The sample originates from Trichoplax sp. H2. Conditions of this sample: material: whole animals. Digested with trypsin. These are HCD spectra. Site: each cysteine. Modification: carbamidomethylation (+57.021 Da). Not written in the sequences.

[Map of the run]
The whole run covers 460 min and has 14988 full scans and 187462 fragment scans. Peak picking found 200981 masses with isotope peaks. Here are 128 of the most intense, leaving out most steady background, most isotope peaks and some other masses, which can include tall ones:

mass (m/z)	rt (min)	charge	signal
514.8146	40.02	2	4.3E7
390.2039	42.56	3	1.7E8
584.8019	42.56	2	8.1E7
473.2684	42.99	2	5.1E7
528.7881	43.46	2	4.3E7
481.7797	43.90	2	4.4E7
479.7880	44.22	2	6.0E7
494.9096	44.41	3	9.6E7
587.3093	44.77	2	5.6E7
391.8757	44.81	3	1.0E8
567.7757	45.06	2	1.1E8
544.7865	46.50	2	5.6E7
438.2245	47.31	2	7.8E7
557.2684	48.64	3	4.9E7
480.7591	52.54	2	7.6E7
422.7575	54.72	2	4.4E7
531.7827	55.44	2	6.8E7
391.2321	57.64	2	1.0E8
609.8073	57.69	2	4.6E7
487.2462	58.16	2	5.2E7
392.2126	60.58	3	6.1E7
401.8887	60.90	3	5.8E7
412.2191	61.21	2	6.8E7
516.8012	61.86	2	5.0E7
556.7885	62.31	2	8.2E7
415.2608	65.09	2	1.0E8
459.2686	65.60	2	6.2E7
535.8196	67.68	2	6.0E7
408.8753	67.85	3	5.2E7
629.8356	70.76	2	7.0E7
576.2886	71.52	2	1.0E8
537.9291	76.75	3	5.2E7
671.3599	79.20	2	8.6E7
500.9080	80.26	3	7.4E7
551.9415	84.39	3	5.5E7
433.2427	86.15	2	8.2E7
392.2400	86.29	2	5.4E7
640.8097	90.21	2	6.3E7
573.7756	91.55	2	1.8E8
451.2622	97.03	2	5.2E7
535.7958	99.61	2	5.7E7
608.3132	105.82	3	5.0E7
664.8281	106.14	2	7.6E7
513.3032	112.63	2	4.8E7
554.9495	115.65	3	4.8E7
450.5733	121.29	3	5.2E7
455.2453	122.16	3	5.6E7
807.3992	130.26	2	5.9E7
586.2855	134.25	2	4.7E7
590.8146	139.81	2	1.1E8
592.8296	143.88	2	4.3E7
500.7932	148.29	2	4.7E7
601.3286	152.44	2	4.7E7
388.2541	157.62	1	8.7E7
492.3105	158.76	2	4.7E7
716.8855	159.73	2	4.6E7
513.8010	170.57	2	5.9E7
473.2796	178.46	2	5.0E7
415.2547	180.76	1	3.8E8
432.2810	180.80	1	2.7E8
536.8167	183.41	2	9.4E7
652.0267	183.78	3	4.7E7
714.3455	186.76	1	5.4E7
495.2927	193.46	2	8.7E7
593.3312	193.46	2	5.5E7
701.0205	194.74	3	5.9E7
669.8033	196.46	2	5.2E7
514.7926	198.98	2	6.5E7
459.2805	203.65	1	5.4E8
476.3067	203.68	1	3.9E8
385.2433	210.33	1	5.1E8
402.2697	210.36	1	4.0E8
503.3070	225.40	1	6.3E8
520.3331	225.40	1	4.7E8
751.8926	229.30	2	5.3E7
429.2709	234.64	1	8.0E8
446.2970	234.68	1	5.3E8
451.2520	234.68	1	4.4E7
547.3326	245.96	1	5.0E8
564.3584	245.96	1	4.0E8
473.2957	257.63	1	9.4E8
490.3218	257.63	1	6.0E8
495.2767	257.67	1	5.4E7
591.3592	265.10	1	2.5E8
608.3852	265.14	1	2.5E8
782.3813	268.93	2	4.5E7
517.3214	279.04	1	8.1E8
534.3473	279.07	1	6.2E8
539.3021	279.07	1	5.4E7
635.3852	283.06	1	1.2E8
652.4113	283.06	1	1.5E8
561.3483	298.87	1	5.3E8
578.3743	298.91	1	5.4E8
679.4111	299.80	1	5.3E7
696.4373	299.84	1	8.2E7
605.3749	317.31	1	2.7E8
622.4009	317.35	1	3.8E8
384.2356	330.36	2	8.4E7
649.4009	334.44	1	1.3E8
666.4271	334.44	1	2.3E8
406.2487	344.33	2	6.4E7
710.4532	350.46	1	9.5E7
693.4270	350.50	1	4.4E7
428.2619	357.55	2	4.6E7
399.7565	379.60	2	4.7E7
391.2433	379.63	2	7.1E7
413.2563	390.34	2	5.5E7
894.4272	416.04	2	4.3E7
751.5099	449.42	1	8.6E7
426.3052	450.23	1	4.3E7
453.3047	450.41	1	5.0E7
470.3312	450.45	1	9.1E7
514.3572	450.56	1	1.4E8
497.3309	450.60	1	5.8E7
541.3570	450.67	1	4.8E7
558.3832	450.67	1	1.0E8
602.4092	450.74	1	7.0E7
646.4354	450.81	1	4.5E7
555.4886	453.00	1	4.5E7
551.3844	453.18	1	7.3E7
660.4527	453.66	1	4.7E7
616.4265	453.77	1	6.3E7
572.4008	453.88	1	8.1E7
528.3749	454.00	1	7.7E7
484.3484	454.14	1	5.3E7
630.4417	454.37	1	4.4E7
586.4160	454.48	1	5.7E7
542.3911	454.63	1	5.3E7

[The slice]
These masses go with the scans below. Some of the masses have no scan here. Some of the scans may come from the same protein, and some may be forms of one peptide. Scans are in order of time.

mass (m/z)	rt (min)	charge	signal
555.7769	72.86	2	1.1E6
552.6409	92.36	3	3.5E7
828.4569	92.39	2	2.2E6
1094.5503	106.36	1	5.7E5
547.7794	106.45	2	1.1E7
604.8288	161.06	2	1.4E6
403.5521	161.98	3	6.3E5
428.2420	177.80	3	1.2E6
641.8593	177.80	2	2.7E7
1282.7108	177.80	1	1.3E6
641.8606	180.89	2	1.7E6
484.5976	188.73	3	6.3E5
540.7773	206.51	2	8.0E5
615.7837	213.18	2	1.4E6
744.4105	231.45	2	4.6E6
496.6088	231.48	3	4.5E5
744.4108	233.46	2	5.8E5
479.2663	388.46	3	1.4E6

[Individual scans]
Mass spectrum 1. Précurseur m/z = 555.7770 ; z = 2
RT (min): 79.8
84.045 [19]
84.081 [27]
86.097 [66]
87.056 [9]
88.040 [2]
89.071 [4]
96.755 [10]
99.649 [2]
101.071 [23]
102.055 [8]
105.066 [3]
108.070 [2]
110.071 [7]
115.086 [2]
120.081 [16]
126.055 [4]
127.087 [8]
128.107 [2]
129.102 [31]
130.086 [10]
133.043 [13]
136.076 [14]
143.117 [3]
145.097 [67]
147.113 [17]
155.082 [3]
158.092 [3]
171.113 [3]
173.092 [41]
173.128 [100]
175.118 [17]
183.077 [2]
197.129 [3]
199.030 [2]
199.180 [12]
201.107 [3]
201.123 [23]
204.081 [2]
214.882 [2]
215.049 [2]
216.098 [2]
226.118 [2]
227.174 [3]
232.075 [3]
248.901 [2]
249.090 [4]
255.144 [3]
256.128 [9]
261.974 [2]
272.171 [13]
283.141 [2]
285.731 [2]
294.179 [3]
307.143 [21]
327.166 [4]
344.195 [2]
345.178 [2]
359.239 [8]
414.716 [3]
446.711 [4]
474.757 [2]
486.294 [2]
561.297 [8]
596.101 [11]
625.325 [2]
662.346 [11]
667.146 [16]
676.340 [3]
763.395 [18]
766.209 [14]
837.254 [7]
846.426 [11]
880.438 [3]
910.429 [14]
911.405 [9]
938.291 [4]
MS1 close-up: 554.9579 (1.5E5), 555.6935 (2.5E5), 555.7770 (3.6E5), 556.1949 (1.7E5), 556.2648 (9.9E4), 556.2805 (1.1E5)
Marked peaks: {"y1": 175.118, "y3": 359.239, "y5": 561.297, "y6": 662.346, "y7": 763.395, "y8": 910.429, "b2": 201.123, "y1-17": 158.092, "y8-64": 846.426, "y8-18^2": 446.711, "a2": 173.128, "imm L/I": 86.097, "imm D": 88.040}
Ranked matches:
* SIM[+15.9949]TTSDIAR 0.99
Protein: Large ribosomal subunit protein uL4 C-terminal domain-containing protein (TRIADDRAFT_63312, B3RZ62, Trichoplax adhaerens)

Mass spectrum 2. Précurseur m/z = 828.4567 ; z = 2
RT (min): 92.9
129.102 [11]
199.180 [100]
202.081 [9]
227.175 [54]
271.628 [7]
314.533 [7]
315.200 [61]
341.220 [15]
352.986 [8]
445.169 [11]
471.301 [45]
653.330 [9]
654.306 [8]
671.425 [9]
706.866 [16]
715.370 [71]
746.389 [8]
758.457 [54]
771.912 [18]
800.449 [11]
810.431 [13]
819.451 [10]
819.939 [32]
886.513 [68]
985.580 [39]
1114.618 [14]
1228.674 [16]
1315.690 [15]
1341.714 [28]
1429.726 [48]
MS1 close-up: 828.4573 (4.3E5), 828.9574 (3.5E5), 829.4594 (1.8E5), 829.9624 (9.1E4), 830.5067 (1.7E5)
Marked peaks: {"y3": 315.200, "y4": 471.301, "y6": 671.425, "y7": 758.457, "y8": 886.513, "y9": 985.580, "y10": 1114.618, "y11": 1228.674, "y12": 1315.690, "y13": 1429.726, "y13^2": 715.370, "y14^2": 771.912, "b2": 227.175, "b3": 341.220, "b12": 1341.714, "y1-18": 129.102, "y13-17^2": 706.866, "b6-18": 653.330, "b6-17": 654.306, "b14-18^2": 746.389, "a2": 199.180, "prec-18^2": 819.451, "prec-17^2": 819.939, "NS internal": 202.081, "NSNE internal": 445.169}
Ranked matches:
* IINSNEVQSSIRPAK 0.99
Protein: Large ribosomal subunit protein uL4 C-terminal domain-containing protein (TRIADDRAFT_63312, B3RZ62, Trichoplax adhaerens)

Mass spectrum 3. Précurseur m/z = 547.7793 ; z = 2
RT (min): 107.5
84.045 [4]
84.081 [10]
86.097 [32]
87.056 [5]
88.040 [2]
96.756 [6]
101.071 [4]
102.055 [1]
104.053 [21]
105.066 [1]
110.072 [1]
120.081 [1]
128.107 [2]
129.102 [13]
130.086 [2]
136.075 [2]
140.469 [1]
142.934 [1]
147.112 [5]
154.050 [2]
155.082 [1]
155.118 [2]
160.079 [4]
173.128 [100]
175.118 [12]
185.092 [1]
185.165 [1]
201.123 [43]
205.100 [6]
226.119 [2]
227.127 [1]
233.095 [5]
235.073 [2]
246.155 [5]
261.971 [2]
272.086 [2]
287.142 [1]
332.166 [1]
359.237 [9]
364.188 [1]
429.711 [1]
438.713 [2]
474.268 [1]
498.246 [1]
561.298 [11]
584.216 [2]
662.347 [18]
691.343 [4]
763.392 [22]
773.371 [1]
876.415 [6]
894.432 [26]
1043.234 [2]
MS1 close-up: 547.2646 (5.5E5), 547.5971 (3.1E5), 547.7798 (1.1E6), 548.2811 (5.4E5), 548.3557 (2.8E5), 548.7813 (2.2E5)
Relative to scan 1, the neutral mass is about 16.00 Da lighter. Recurring here: scan 1's b2, y1, y3, y5, y6 and y7. Moved by the same mass: that scan's y8 to 894.432.
Marked peaks: {"y1": 175.118, "y2": 246.155, "y3": 359.237, "y4": 474.268, "y5": 561.298, "y6": 662.347, "y7": 763.392, "y8": 894.432, "b2": 201.123, "b3": 332.166, "y8-18": 876.415, "y8-18^2": 438.713, "a2": 173.128, "MT-28 internal": 205.100, "MT internal": 233.095, "imm L/I": 86.097, "imm D": 88.040, "imm M": 104.053}
Ranked matches:
* SIMTTSDIAR 0.99
Protein: Large ribosomal subunit protein uL4 C-terminal domain-containing protein (TRIADDRAFT_63312, B3RZ62, Trichoplax adhaerens)

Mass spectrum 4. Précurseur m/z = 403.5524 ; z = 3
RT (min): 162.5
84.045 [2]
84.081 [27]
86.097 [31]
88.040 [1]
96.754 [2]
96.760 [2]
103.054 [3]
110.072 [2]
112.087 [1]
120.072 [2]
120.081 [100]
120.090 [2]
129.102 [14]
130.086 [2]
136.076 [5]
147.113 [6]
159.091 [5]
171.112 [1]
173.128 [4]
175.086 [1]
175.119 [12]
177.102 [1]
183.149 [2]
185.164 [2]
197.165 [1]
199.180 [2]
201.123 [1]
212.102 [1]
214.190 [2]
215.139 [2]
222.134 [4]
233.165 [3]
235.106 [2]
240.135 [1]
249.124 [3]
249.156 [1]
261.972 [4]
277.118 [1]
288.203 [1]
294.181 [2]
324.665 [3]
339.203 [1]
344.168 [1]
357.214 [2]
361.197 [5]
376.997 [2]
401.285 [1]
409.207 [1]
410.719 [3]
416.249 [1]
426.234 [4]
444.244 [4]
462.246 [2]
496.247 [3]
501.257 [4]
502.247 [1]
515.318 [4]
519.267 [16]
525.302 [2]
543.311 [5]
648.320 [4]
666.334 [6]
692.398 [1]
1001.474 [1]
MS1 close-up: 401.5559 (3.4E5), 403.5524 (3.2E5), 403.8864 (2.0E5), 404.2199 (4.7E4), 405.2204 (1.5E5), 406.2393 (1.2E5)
Marked peaks: {"y1": 175.119, "y2": 361.197, "y3": 462.246, "y4": 519.267, "y5": 666.334, "b3": 357.214, "b4": 444.244, "b5": 543.311, "y2-17": 344.168, "y4-18": 501.257, "y5-18": 648.320, "y5-18^2": 324.665, "b3-18": 339.203, "b4-18": 426.234, "b5-18": 525.302, "a2": 214.190, "a4": 416.249, "a5": 515.318, "imm K-17": 84.081, "imm L/I": 86.097, "imm D": 88.040, "imm R-17": 112.087, "imm F": 120.081, "imm W": 159.091}
Ranked matches:
* KLDSVFGTWR 0.99
Protein: Large ribosomal subunit protein uL4 C-terminal domain-containing protein (TRIADDRAFT_63312, B3RZ62, Trichoplax adhaerens)

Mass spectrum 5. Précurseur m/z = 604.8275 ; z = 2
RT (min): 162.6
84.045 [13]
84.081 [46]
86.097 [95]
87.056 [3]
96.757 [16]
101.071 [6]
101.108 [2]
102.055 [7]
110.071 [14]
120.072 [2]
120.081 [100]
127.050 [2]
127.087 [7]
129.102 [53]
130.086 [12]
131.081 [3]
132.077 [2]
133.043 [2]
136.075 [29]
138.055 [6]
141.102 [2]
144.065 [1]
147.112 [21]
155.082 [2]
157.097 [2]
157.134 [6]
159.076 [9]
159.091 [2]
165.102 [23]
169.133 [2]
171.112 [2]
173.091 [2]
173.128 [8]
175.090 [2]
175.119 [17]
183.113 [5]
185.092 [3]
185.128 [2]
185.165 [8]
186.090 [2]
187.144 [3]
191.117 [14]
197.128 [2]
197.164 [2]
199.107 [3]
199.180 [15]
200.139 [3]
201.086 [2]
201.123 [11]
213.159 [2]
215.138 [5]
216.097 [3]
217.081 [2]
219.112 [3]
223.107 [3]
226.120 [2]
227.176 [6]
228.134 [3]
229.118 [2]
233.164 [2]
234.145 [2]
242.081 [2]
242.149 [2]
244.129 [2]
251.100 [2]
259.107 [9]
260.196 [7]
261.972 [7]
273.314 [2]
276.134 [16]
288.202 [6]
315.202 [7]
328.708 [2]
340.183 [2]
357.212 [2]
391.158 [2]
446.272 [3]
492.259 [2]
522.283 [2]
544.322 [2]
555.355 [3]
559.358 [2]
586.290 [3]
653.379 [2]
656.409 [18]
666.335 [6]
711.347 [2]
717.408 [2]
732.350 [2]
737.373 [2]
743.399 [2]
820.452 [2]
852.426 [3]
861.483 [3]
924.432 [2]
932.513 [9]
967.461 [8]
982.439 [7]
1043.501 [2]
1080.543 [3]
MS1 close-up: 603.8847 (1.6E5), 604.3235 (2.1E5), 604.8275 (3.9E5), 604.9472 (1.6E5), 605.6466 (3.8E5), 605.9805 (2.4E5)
The same neutral mass as scan 4, in a different charge state and at about the same time. Shared peaks include that scan's b3, y1 and y5.
Marked peaks: {"y1": 175.119, "y5": 666.335, "y8": 967.461, "y9": 1080.543, "b3": 357.212, "b3-17": 340.183, "a1": 101.108, "imm K-17": 84.081, "imm L/I": 86.097, "imm F": 120.081, "imm W": 159.091}
Ranked matches:
* KLDSVFGTWR 0.90
Protein: Large ribosomal subunit protein uL4 C-terminal domain-containing protein (TRIADDRAFT_63312, B3RZ62, Trichoplax adhaerens)

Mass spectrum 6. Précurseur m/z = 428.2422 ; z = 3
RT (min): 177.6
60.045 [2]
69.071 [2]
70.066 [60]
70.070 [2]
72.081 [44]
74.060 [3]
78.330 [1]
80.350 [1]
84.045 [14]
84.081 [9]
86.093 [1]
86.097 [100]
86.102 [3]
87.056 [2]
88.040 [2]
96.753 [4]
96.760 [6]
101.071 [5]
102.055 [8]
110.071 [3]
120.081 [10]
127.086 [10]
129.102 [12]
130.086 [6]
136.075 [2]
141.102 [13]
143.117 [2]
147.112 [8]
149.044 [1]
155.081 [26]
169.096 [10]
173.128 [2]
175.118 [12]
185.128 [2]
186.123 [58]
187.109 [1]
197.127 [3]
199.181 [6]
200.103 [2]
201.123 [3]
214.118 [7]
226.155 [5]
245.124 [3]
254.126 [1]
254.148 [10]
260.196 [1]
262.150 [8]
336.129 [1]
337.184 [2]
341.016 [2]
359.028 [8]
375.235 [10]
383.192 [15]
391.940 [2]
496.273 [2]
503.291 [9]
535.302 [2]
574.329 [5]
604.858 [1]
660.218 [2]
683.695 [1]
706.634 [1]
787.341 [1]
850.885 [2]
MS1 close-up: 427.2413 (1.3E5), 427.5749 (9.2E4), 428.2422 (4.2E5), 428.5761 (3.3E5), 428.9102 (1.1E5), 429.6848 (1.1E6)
Marked peaks: {"y1": 175.118, "y2": 262.150, "y3": 375.235, "y4": 503.291, "y5": 574.329, "y10^2": 535.302, "b2": 214.118, "y2-17": 245.124, "a1": 87.056, "a2": 186.123, "PG-28 internal": 127.086, "PG internal": 155.081, "IS-28 internal": 173.128, "LA internal": 185.128, "VP internal": 197.127, "AQ internal": 200.103, "IS internal": 201.123, "VPG internal": 254.148, "PGVE internal": 383.192, "PGVEL internal": 496.273, "imm S": 60.045, "imm P": 70.066, "imm V": 72.081, "imm E-18": 84.045, "imm L/I": 86.097, "imm Q": 101.071, "imm E": 102.055}
Ranked matches:
* NVPGVELAQISR 0.99
Protein: Large ribosomal subunit protein uL4 C-terminal domain-containing protein (TRIADDRAFT_63312, B3RZ62, Trichoplax adhaerens)

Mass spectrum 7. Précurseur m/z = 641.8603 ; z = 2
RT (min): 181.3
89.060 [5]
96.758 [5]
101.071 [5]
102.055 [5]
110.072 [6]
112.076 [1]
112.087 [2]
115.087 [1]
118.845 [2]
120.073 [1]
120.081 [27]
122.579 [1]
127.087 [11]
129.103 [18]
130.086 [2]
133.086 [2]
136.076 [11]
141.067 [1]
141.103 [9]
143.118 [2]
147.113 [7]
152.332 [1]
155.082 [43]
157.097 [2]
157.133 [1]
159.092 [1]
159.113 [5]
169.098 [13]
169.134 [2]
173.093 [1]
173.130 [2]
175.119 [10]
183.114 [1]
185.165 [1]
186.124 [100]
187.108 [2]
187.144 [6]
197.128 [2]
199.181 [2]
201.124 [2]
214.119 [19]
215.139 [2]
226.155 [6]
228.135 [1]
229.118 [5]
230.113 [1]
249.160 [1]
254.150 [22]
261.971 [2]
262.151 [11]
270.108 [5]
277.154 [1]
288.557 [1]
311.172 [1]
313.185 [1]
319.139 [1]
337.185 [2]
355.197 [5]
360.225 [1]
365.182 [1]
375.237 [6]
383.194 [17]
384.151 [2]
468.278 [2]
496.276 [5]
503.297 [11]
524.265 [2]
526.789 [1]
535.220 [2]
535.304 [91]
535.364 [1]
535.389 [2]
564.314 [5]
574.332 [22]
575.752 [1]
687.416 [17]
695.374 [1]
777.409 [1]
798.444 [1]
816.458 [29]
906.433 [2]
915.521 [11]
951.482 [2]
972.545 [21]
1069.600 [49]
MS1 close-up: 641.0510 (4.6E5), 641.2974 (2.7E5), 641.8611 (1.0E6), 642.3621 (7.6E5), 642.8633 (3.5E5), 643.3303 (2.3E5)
The same neutral mass as scan 6, at another charge, but 4 min later. Shared peaks include that scan's b2, y1, y2, y3, y4, y5 and y10^2.
Marked peaks: {"y1": 175.119, "y2": 262.151, "y3": 375.237, "y4": 503.297, "y5": 574.332, "y6": 687.416, "y7": 816.458, "y8": 915.521, "y9": 972.545, "y10": 1069.600, "y10^2": 535.304, "b2": 214.119, "b3": 311.172, "y7-18": 798.444, "y10-17^2": 526.789, "a2": 186.124, "PG-28 internal": 127.087, "GV-28 internal": 129.103, "PG internal": 155.082, "GV internal": 157.097, "VP-28 internal": 169.134, "IS-28 internal": 173.130, "IS-18 internal": 183.114, "VP internal": 197.128, "IS internal": 201.124, "VE internal": 229.118, "VPG internal": 254.150, "LAQ internal": 313.185, "PGVE internal": 383.194, "PGVEL internal": 496.276, "imm Q": 101.071, "imm E": 102.055, "imm R-17": 112.087}
Ranked matches:
* NVPGVELAQISR 0.99
Protein: Large ribosomal subunit protein uL4 C-terminal domain-containing protein (TRIADDRAFT_63312, B3RZ62, Trichoplax adhaerens)

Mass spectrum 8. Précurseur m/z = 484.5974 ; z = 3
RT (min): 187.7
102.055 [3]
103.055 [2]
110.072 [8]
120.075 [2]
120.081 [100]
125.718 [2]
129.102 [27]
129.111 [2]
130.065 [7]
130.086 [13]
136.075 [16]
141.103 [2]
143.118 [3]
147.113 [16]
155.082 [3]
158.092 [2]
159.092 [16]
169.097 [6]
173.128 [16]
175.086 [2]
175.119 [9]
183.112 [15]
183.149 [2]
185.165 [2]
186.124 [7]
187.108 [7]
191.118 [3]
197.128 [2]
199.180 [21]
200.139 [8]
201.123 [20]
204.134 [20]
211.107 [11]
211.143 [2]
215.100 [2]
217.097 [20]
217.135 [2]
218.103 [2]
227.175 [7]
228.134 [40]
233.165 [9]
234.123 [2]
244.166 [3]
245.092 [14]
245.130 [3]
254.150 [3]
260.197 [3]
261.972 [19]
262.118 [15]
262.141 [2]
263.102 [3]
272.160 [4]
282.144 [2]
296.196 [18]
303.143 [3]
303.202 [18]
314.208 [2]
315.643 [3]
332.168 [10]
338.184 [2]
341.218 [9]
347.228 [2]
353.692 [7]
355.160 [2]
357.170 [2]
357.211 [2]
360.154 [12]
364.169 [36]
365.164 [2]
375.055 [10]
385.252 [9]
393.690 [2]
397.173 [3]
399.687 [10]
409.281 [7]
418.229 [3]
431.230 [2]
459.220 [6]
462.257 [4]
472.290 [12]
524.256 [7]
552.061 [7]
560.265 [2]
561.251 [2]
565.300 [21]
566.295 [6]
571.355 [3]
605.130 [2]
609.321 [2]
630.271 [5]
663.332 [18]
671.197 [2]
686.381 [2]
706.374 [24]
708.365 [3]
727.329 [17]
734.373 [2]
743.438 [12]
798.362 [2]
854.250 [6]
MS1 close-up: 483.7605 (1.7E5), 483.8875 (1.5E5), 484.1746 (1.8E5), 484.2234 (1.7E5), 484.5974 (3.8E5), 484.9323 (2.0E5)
Marked peaks: {"y1": 175.119, "y6": 630.271, "y6^2": 315.643, "y7": 727.329, "y7^2": 364.169, "y8": 798.362, "y8^2": 399.687, "b2": 228.134, "b3": 341.218, "y1-17": 158.092, "y7-64": 663.332, "y7-64^2": 332.168, "y8-64": 734.373, "b2-17": 211.107, "a2": 200.139, "imm H": 110.072}
Ranked matches:
* LNLLSLAPGGHM[+15.9949]GR 0.90
Protein: Large ribosomal subunit protein uL4 C-terminal domain-containing protein (TRIADDRAFT_63312, B3RZ62, Trichoplax adhaerens)

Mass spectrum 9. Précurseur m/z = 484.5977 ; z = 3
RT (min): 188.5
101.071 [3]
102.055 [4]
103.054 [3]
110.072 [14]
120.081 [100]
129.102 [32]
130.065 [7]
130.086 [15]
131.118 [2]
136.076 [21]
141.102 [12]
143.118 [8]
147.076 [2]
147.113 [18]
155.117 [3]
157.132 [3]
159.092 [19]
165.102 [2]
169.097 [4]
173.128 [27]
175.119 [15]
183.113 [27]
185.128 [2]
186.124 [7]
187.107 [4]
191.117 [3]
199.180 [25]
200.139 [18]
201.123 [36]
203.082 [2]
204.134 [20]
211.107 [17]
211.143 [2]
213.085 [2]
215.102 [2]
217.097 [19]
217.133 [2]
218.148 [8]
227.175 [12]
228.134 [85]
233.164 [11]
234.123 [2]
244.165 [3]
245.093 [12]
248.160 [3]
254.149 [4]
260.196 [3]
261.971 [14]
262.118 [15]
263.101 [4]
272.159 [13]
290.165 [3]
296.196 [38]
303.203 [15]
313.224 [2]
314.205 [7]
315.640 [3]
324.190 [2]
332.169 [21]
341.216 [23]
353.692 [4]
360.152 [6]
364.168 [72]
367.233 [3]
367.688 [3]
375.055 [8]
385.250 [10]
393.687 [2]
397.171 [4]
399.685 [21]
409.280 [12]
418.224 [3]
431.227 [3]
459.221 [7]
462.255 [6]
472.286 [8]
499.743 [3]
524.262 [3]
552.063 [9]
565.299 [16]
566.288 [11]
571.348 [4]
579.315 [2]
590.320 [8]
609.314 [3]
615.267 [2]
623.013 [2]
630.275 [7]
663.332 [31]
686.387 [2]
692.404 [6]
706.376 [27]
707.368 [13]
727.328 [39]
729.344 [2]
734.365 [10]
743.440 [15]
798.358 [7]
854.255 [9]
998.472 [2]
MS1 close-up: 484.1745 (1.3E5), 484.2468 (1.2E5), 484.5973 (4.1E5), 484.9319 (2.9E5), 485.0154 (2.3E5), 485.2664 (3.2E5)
Same precursor as scan 8. Shared peaks include scan 8's b3, y1, y6, y6^2, y7, y7^2, y8 and y8^2.
Marked peaks: {"y1": 175.119, "y6": 630.275, "y6^2": 315.640, "y7": 727.328, "y7^2": 364.168, "y8": 798.358, "y8^2": 399.685, "y10": 998.472, "y10^2": 499.743, "b2": 228.134, "b3": 341.216, "y7-64": 663.332, "y7-64^2": 332.169, "y8-64": 734.365, "y8-64^2": 367.688, "b2-17": 211.107, "b3-17": 324.190, "a2": 200.139, "a3": 313.224, "SLA-18 internal": 254.149, "SLA internal": 272.159, "LLS-18 internal": 296.196, "LLS internal": 314.205, "imm H": 110.072}
Ranked matches:
* LNLLSLAPGGHM[+15.9949]GR 0.99
Protein: Large ribosomal subunit protein uL4 C-terminal domain-containing protein (TRIADDRAFT_63312, B3RZ62, Trichoplax adhaerens)

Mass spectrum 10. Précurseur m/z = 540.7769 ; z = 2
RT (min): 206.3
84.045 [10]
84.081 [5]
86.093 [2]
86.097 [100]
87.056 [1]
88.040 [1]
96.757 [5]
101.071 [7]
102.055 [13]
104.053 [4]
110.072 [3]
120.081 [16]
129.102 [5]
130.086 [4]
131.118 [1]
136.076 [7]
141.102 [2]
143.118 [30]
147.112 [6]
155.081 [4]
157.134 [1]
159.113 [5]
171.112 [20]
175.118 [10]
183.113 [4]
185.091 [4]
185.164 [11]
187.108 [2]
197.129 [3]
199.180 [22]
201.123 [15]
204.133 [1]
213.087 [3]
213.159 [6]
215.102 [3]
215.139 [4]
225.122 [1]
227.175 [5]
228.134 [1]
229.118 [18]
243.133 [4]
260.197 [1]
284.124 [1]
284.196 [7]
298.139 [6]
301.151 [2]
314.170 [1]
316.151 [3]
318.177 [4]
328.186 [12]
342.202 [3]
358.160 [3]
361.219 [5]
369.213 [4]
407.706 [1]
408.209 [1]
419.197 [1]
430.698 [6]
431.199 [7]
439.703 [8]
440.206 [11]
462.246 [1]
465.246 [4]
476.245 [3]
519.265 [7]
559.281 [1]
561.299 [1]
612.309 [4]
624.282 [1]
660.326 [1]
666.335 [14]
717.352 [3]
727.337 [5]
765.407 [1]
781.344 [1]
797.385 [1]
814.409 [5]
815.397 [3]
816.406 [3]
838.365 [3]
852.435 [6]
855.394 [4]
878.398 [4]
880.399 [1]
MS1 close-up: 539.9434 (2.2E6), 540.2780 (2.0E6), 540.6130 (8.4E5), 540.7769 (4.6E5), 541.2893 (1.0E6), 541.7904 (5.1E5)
Compared with scan 4, this peptide measures about 128.10 Da lighter. The peaks in common include that scan's y1, y3, y4 and y5. Moved by the same mass: scan 4's b3 to 229.118 (b2 here), b4 to 316.151 (b3 here).
Marked peaks: {"y1": 175.118, "y3": 462.246, "y4": 519.265, "y5": 666.335, "y6": 765.407, "y7": 852.435, "b2": 229.118, "b3": 316.151, "b3-18": 298.139, "a2": 201.123, "imm L/I": 86.097, "imm D": 88.040, "imm F": 120.081}
Ranked matches:
* LDSVFGTWR 0.99
Protein: Large ribosomal subunit protein uL4 C-terminal domain-containing protein (TRIADDRAFT_63312, B3RZ62, Trichoplax adhaerens)
Further peaks fit a co-eluting peptide: AVLVDLEPGTM[+15.9949]DSVR (3+), giving b2 171.112, b3 284.196, y3 361.219, y4 476.245, y8 878.398

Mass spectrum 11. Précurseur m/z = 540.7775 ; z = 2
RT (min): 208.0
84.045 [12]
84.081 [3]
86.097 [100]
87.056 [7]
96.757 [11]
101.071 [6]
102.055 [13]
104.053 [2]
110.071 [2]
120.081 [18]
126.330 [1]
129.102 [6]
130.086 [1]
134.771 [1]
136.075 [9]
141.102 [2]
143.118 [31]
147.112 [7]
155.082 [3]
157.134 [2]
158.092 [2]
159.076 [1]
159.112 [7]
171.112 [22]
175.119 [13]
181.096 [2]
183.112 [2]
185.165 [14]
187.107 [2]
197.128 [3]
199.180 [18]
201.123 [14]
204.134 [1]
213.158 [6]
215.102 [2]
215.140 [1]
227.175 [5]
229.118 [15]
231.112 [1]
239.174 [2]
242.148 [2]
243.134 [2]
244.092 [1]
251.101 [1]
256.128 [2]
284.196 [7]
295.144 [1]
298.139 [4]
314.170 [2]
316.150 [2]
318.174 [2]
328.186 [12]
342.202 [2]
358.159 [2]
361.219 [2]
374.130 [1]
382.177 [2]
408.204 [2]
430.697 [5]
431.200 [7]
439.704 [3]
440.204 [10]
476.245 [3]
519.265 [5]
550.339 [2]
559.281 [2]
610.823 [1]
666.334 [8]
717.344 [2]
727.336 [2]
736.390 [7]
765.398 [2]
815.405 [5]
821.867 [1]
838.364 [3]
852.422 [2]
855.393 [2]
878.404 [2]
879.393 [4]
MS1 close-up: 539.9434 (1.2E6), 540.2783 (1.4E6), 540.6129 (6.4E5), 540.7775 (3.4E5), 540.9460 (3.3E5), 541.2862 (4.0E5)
Same precursor as scan 10, but 2 min later. Shared peaks include scan 10's b2, b3, y1, y4, y5 and y6.
Marked peaks: {"y1": 175.119, "y4": 519.265, "y5": 666.334, "y6": 765.398, "b2": 229.118, "b3": 316.150, "y1-17": 158.092, "b3-18": 298.139, "a2": 201.123, "imm L/I": 86.097, "imm F": 120.081}
Ranked matches:
* LDSVFGTWR 0.99
Protein: Large ribosomal subunit protein uL4 C-terminal domain-containing protein (TRIADDRAFT_63312, B3RZ62, Trichoplax adhaerens)
Further peaks fit a co-eluting peptide: AVLVDLEPGTM[+15.9949]DSVR (3+), giving b2 171.112, b3 284.196, y3 361.219, y4 476.245, y8 878.404

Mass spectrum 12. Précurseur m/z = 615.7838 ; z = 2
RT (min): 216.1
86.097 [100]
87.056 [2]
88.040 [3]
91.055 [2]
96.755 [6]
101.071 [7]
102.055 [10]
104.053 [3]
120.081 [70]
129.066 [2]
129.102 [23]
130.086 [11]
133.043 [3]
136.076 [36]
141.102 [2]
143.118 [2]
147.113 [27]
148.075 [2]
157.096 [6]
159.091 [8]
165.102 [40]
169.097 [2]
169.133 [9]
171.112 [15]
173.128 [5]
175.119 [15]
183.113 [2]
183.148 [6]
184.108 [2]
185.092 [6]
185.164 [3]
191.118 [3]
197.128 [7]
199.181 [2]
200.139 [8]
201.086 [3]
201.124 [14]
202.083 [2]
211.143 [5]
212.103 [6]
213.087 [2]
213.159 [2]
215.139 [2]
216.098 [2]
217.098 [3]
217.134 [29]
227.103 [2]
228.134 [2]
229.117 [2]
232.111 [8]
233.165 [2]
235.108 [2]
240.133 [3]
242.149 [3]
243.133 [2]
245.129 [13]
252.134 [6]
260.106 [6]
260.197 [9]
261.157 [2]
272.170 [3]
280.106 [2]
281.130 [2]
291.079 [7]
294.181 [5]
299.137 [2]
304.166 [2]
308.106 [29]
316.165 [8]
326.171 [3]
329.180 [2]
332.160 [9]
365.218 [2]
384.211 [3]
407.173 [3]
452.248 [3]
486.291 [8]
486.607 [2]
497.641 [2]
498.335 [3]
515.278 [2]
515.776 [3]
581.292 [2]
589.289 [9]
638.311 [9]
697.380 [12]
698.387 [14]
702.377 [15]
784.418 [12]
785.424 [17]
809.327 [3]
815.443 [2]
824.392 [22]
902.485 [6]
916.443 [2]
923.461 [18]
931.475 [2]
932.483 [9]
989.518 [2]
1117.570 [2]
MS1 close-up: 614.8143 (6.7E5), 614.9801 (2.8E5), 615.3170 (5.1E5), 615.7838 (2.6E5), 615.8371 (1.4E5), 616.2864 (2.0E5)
Marked peaks: {"y1": 147.113, "y2": 294.181, "y3": 365.218, "y4": 452.248, "y5": 581.292, "y6": 638.311, "y7": 824.392, "y8": 923.461, "b2": 308.106, "b3": 407.173, "y1-18": 129.102, "y1-17": 130.086, "imm E": 102.055, "imm F": 120.081, "imm C(cam)": 133.043, "imm W": 159.091}
Ranked matches:
* FCVWGESAFK 0.99
Protein: Large ribosomal subunit protein uL4 C-terminal domain-containing protein (TRIADDRAFT_63312, B3RZ62, Trichoplax adhaerens)

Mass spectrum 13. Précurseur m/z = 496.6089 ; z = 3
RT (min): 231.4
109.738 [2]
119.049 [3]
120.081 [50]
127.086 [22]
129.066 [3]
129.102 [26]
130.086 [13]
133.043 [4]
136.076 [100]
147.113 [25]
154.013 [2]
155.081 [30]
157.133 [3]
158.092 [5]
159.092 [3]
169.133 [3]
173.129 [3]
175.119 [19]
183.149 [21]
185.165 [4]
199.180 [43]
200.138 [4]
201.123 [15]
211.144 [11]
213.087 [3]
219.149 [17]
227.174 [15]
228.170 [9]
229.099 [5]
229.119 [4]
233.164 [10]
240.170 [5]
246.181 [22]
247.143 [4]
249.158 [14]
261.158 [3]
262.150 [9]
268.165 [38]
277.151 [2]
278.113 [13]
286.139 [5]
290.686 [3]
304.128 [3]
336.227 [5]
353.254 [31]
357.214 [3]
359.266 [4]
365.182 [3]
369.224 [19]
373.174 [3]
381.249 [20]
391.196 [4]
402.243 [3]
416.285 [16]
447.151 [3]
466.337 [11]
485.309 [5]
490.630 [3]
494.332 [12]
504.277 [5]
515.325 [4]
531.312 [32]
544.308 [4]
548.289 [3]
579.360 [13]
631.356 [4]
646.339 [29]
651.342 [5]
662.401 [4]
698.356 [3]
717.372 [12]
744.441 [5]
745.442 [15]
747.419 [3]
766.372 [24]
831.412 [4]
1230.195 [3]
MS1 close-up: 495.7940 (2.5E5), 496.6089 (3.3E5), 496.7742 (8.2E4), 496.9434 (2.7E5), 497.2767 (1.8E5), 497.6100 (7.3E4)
Marked peaks: {"y1": 147.113, "y2": 246.181, "y3": 359.266, "y4": 416.285, "y5": 531.312, "y6": 646.339, "y7": 717.372, "y8": 831.412, "b2": 155.081, "b3": 268.165, "b4": 381.249, "b5": 494.332, "y1-18": 129.102, "y1-17": 130.086, "y2-18": 228.170, "a2": 127.086, "a3": 240.170, "a4": 353.254, "a5": 466.337, "PL-28 internal": 183.149, "LI-28 internal": 199.180, "PL internal": 211.144, "LI internal": 227.174, "IY-28 internal": 249.158, "IY internal": 277.151, "YN internal": 278.113, "N[+0.9840]GI internal": 286.139, "IYN internal": 391.196, "IIYN internal": 504.277, "imm Y": 136.076}
Ranked matches:
* GPLIIYNADN[+0.9840]GIVK 0.99
Protein: Large ribosomal subunit protein uL4 C-terminal domain-containing protein (TRIADDRAFT_63312, B3RZ62, Trichoplax adhaerens)

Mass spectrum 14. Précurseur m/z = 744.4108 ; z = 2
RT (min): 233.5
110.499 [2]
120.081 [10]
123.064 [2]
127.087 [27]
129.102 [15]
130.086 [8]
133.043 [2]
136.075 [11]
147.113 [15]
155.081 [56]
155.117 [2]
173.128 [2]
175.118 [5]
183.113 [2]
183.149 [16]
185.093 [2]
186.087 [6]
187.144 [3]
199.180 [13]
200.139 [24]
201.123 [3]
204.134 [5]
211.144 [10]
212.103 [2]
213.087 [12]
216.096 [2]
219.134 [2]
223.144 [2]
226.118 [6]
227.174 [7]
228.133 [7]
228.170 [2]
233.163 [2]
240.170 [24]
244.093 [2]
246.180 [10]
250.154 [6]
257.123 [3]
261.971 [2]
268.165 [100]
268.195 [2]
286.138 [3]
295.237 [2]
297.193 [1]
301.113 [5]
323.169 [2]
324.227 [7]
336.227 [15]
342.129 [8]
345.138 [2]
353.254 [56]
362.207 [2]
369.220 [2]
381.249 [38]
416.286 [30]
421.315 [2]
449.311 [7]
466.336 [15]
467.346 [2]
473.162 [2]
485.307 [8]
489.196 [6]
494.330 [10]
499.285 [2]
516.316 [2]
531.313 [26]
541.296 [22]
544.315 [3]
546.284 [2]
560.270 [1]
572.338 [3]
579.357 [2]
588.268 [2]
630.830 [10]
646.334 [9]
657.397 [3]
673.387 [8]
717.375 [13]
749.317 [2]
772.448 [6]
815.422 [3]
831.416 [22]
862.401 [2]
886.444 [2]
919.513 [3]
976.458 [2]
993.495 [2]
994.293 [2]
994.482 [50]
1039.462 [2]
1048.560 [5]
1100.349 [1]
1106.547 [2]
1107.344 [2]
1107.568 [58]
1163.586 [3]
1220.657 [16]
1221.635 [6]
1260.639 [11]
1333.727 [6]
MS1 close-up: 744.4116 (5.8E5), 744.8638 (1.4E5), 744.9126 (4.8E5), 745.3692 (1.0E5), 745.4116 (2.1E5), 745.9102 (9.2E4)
Same neutral mass as scan 13, at another charge, but 2 min later. Shared peaks include that scan's b5, y1, y2, y4, y5, y6, y7 and y8.
Marked peaks: {"y1": 147.113, "y2": 246.180, "y4": 416.286, "y5": 531.313, "y6": 646.334, "y7": 717.375, "y8": 831.416, "y9": 994.482, "y10": 1107.568, "y11": 1220.657, "y12": 1333.727, "b2": 155.081, "b3": 268.165, "b4": 381.249, "b5": 494.330, "b6": 657.397, "y1-18": 129.102, "y1-17": 130.086, "y2-18": 228.170, "b3-18": 250.154, "a2": 127.087, "a3": 240.170, "a4": 353.254, "a5": 466.336, "PL-28 internal": 183.149, "NA internal": 186.087, "LI-28 internal": 199.180, "PL internal": 211.144, "LI internal": 227.174, "N[+0.9840]GI internal": 286.138, "NAD internal": 301.113, "PLI internal": 324.227, "imm Y": 136.075}
Ranked matches:
* GPLIIYNADN[+0.9840]GIVK 0.99
Protein: Large ribosomal subunit protein uL4 C-terminal domain-containing protein (TRIADDRAFT_63312, B3RZ62, Trichoplax adhaerens)

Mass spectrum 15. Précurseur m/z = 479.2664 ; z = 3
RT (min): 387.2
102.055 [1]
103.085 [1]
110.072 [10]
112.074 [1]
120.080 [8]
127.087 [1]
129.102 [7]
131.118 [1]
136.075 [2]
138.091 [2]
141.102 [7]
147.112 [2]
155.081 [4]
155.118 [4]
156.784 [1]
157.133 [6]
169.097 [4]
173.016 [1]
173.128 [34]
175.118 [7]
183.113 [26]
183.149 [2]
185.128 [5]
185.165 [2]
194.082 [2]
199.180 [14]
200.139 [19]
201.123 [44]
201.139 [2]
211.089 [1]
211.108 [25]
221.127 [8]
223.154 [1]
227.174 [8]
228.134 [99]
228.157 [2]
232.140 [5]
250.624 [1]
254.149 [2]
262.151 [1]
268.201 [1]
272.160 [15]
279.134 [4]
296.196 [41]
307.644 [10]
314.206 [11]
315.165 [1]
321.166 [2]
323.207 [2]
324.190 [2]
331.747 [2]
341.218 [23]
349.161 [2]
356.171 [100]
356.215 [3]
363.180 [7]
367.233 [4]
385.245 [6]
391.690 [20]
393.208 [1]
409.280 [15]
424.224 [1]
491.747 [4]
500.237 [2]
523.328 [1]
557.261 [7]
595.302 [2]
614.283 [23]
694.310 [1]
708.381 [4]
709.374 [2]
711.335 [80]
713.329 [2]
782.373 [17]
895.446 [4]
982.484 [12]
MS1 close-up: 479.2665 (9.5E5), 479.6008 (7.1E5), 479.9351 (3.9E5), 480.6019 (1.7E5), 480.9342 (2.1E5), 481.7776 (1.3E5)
Against scan 8, the neutral mass is about 15.99 Da lighter. Shared peaks include scan 8's b2, b3 and y1. Moved by the same mass, divided by the ion's charge: that scan's y6 to 614.283, y6^2 to 307.644, y7 to 711.335, y7^2 to 356.171, y8 to 782.373.
Marked peaks: {"y1": 175.118, "y2": 232.140, "y3": 363.180, "y4": 500.237, "y4^2": 250.624, "y5": 557.261, "y5^2": 279.134, "y6": 614.283, "y6^2": 307.644, "y7": 711.335, "y7^2": 356.171, "y8": 782.373, "y8^2": 391.690, "y10": 982.484, "y10^2": 491.747, "b2": 228.134, "b3": 341.218, "y7-17": 694.310, "b2-17": 211.108, "b3-18": 323.207, "b3-17": 324.190, "b5-18": 523.328, "a2": 200.139, "PG-28 internal": 127.087, "AP-28 internal": 141.102, "PG internal": 155.081, "LA-28 internal": 157.133, "AP internal": 169.097, "LS-28 internal": 173.128, "LS-18 internal": 183.113, "LA internal": 185.128, "LL-28 internal": 199.180, "LS internal": 201.123, "LL internal": 227.174, "SLA-18 internal": 254.149, "SLA internal": 272.160, "LLS-18 internal": 296.196, "LLS internal": 314.206, "PGGH internal": 349.161, "LSLA internal": 385.245, "imm H": 110.072}
Ranked matches:
* LNLLSLAPGGHMGR 0.99
Protein: Large ribosomal subunit protein uL4 C-terminal domain-containing protein (TRIADDRAFT_63312, B3RZ62, Trichoplax adhaerens)

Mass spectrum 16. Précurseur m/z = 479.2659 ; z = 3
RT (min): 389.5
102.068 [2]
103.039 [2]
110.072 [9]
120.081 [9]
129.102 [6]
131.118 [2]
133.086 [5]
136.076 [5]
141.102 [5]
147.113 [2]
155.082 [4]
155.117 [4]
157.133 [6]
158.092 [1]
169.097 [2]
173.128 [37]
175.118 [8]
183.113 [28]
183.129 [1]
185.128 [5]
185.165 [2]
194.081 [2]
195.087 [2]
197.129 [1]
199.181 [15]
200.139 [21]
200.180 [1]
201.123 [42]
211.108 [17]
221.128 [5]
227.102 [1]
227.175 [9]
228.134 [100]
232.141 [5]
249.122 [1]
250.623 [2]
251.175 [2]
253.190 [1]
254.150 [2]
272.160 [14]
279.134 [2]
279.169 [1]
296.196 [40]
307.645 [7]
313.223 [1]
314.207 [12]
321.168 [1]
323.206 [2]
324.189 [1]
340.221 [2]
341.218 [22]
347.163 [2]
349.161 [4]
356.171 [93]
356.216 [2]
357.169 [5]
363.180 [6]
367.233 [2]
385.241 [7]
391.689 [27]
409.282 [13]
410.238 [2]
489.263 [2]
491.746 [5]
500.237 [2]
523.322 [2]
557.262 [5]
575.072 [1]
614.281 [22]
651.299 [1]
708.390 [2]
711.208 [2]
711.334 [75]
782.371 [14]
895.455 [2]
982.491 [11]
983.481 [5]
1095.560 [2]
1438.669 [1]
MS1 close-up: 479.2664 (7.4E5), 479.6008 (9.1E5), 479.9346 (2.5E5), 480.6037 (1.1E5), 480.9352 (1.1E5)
The same precursor as scan 15, but 2 min later. Shared peaks include that scan's y6, y6^2, y7, y7^2, y8, y8^2, y10 and y10^2.
Marked peaks: {"y1": 175.118, "y2": 232.141, "y3": 363.180, "y4": 500.237, "y4^2": 250.623, "y5": 557.262, "y5^2": 279.134, "y6": 614.281, "y6^2": 307.645, "y7": 711.334, "y7^2": 356.171, "y8": 782.371, "y8^2": 391.689, "y9": 895.455, "y10": 982.491, "y10^2": 491.746, "y11": 1095.560, "b2": 228.134, "b3": 341.218, "y1-17": 158.092, "b2-17": 211.108, "b3-18": 323.206, "b3-17": 324.189, "b5-18": 523.322, "a2": 200.139, "a3": 313.223, "AP-28 internal": 141.102, "PG internal": 155.082, "LA-28 internal": 157.133, "AP internal": 169.097, "LS-28 internal": 173.128, "LS-18 internal": 183.113, "LA internal": 185.128, "GH internal": 195.087, "LL-28 internal": 199.181, "LS internal": 201.123, "LL internal": 227.175, "SLA-18 internal": 254.150, "SLA internal": 272.160, "LLS-18 internal": 296.196, "LLS internal": 314.207, "PGGH internal": 349.161, "LSLA internal": 385.241, "imm H": 110.072}
Ranked matches:
* LNLLSLAPGGHMGR 0.99
Protein: Large ribosomal subunit protein uL4 C-terminal domain-containing protein (TRIADDRAFT_63312, B3RZ62, Trichoplax adhaerens)

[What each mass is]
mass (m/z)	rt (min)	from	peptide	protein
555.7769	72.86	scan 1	SIM[+15.9949]TTSDIAR	Large ribosomal subunit protein uL4 C-terminal domain-containing protein (B3RZ62)
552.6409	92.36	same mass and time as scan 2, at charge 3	IINSNEVQSSIRPAK	Large ribosomal subunit protein uL4 C-terminal domain-containing protein (B3RZ62)
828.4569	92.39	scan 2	IINSNEVQSSIRPAK	Large ribosomal subunit protein uL4 C-terminal domain-containing protein (B3RZ62)
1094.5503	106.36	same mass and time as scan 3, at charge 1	SIMTTSDIAR	Large ribosomal subunit protein uL4 C-terminal domain-containing protein (B3RZ62)
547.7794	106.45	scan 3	SIMTTSDIAR	Large ribosomal subunit protein uL4 C-terminal domain-containing protein (B3RZ62)
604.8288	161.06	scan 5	KLDSVFGTWR	Large ribosomal subunit protein uL4 C-terminal domain-containing protein (B3RZ62)
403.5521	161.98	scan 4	KLDSVFGTWR	Large ribosomal subunit protein uL4 C-terminal domain-containing protein (B3RZ62)
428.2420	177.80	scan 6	NVPGVELAQISR	Large ribosomal subunit protein uL4 C-terminal domain-containing protein (B3RZ62)
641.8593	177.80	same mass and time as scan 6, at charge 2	NVPGVELAQISR	Large ribosomal subunit protein uL4 C-terminal domain-containing protein (B3RZ62)
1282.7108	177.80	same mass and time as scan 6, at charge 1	NVPGVELAQISR	Large ribosomal subunit protein uL4 C-terminal domain-containing protein (B3RZ62)
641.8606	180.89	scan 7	NVPGVELAQISR	Large ribosomal subunit protein uL4 C-terminal domain-containing protein (B3RZ62)
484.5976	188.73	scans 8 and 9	LNLLSLAPGGHM[+15.9949]GR	Large ribosomal subunit protein uL4 C-terminal domain-containing protein (B3RZ62)
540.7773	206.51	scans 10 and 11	LDSVFGTWR	Large ribosomal subunit protein uL4 C-terminal domain-containing protein (B3RZ62)
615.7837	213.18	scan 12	FCVWGESAFK	Large ribosomal subunit protein uL4 C-terminal domain-containing protein (B3RZ62)
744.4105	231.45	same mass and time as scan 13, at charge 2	GPLIIYNADN[+0.9840]GIVK	Large ribosomal subunit protein uL4 C-terminal domain-containing protein (B3RZ62)
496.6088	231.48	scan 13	GPLIIYNADN[+0.9840]GIVK	Large ribosomal subunit protein uL4 C-terminal domain-containing protein (B3RZ62)
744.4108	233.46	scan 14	GPLIIYNADN[+0.9840]GIVK	Large ribosomal subunit protein uL4 C-terminal domain-containing protein (B3RZ62)
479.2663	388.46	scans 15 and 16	LNLLSLAPGGHMGR	Large ribosomal subunit protein uL4 C-terminal domain-containing protein (B3RZ62)

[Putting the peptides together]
- Scans 1, 2, 3, 4, 5, 6, 7, 8, 9, 10, 11, 12, 13, 14, 15 and 16: 8 peptides of Large ribosomal subunit protein uL4 C-terminal domain-containing protein (TRIADDRAFT_63312, B3RZ62, Trichoplax adhaerens). These scans cover residues 183-196, 200-245 and 259-283 of its 349 residues.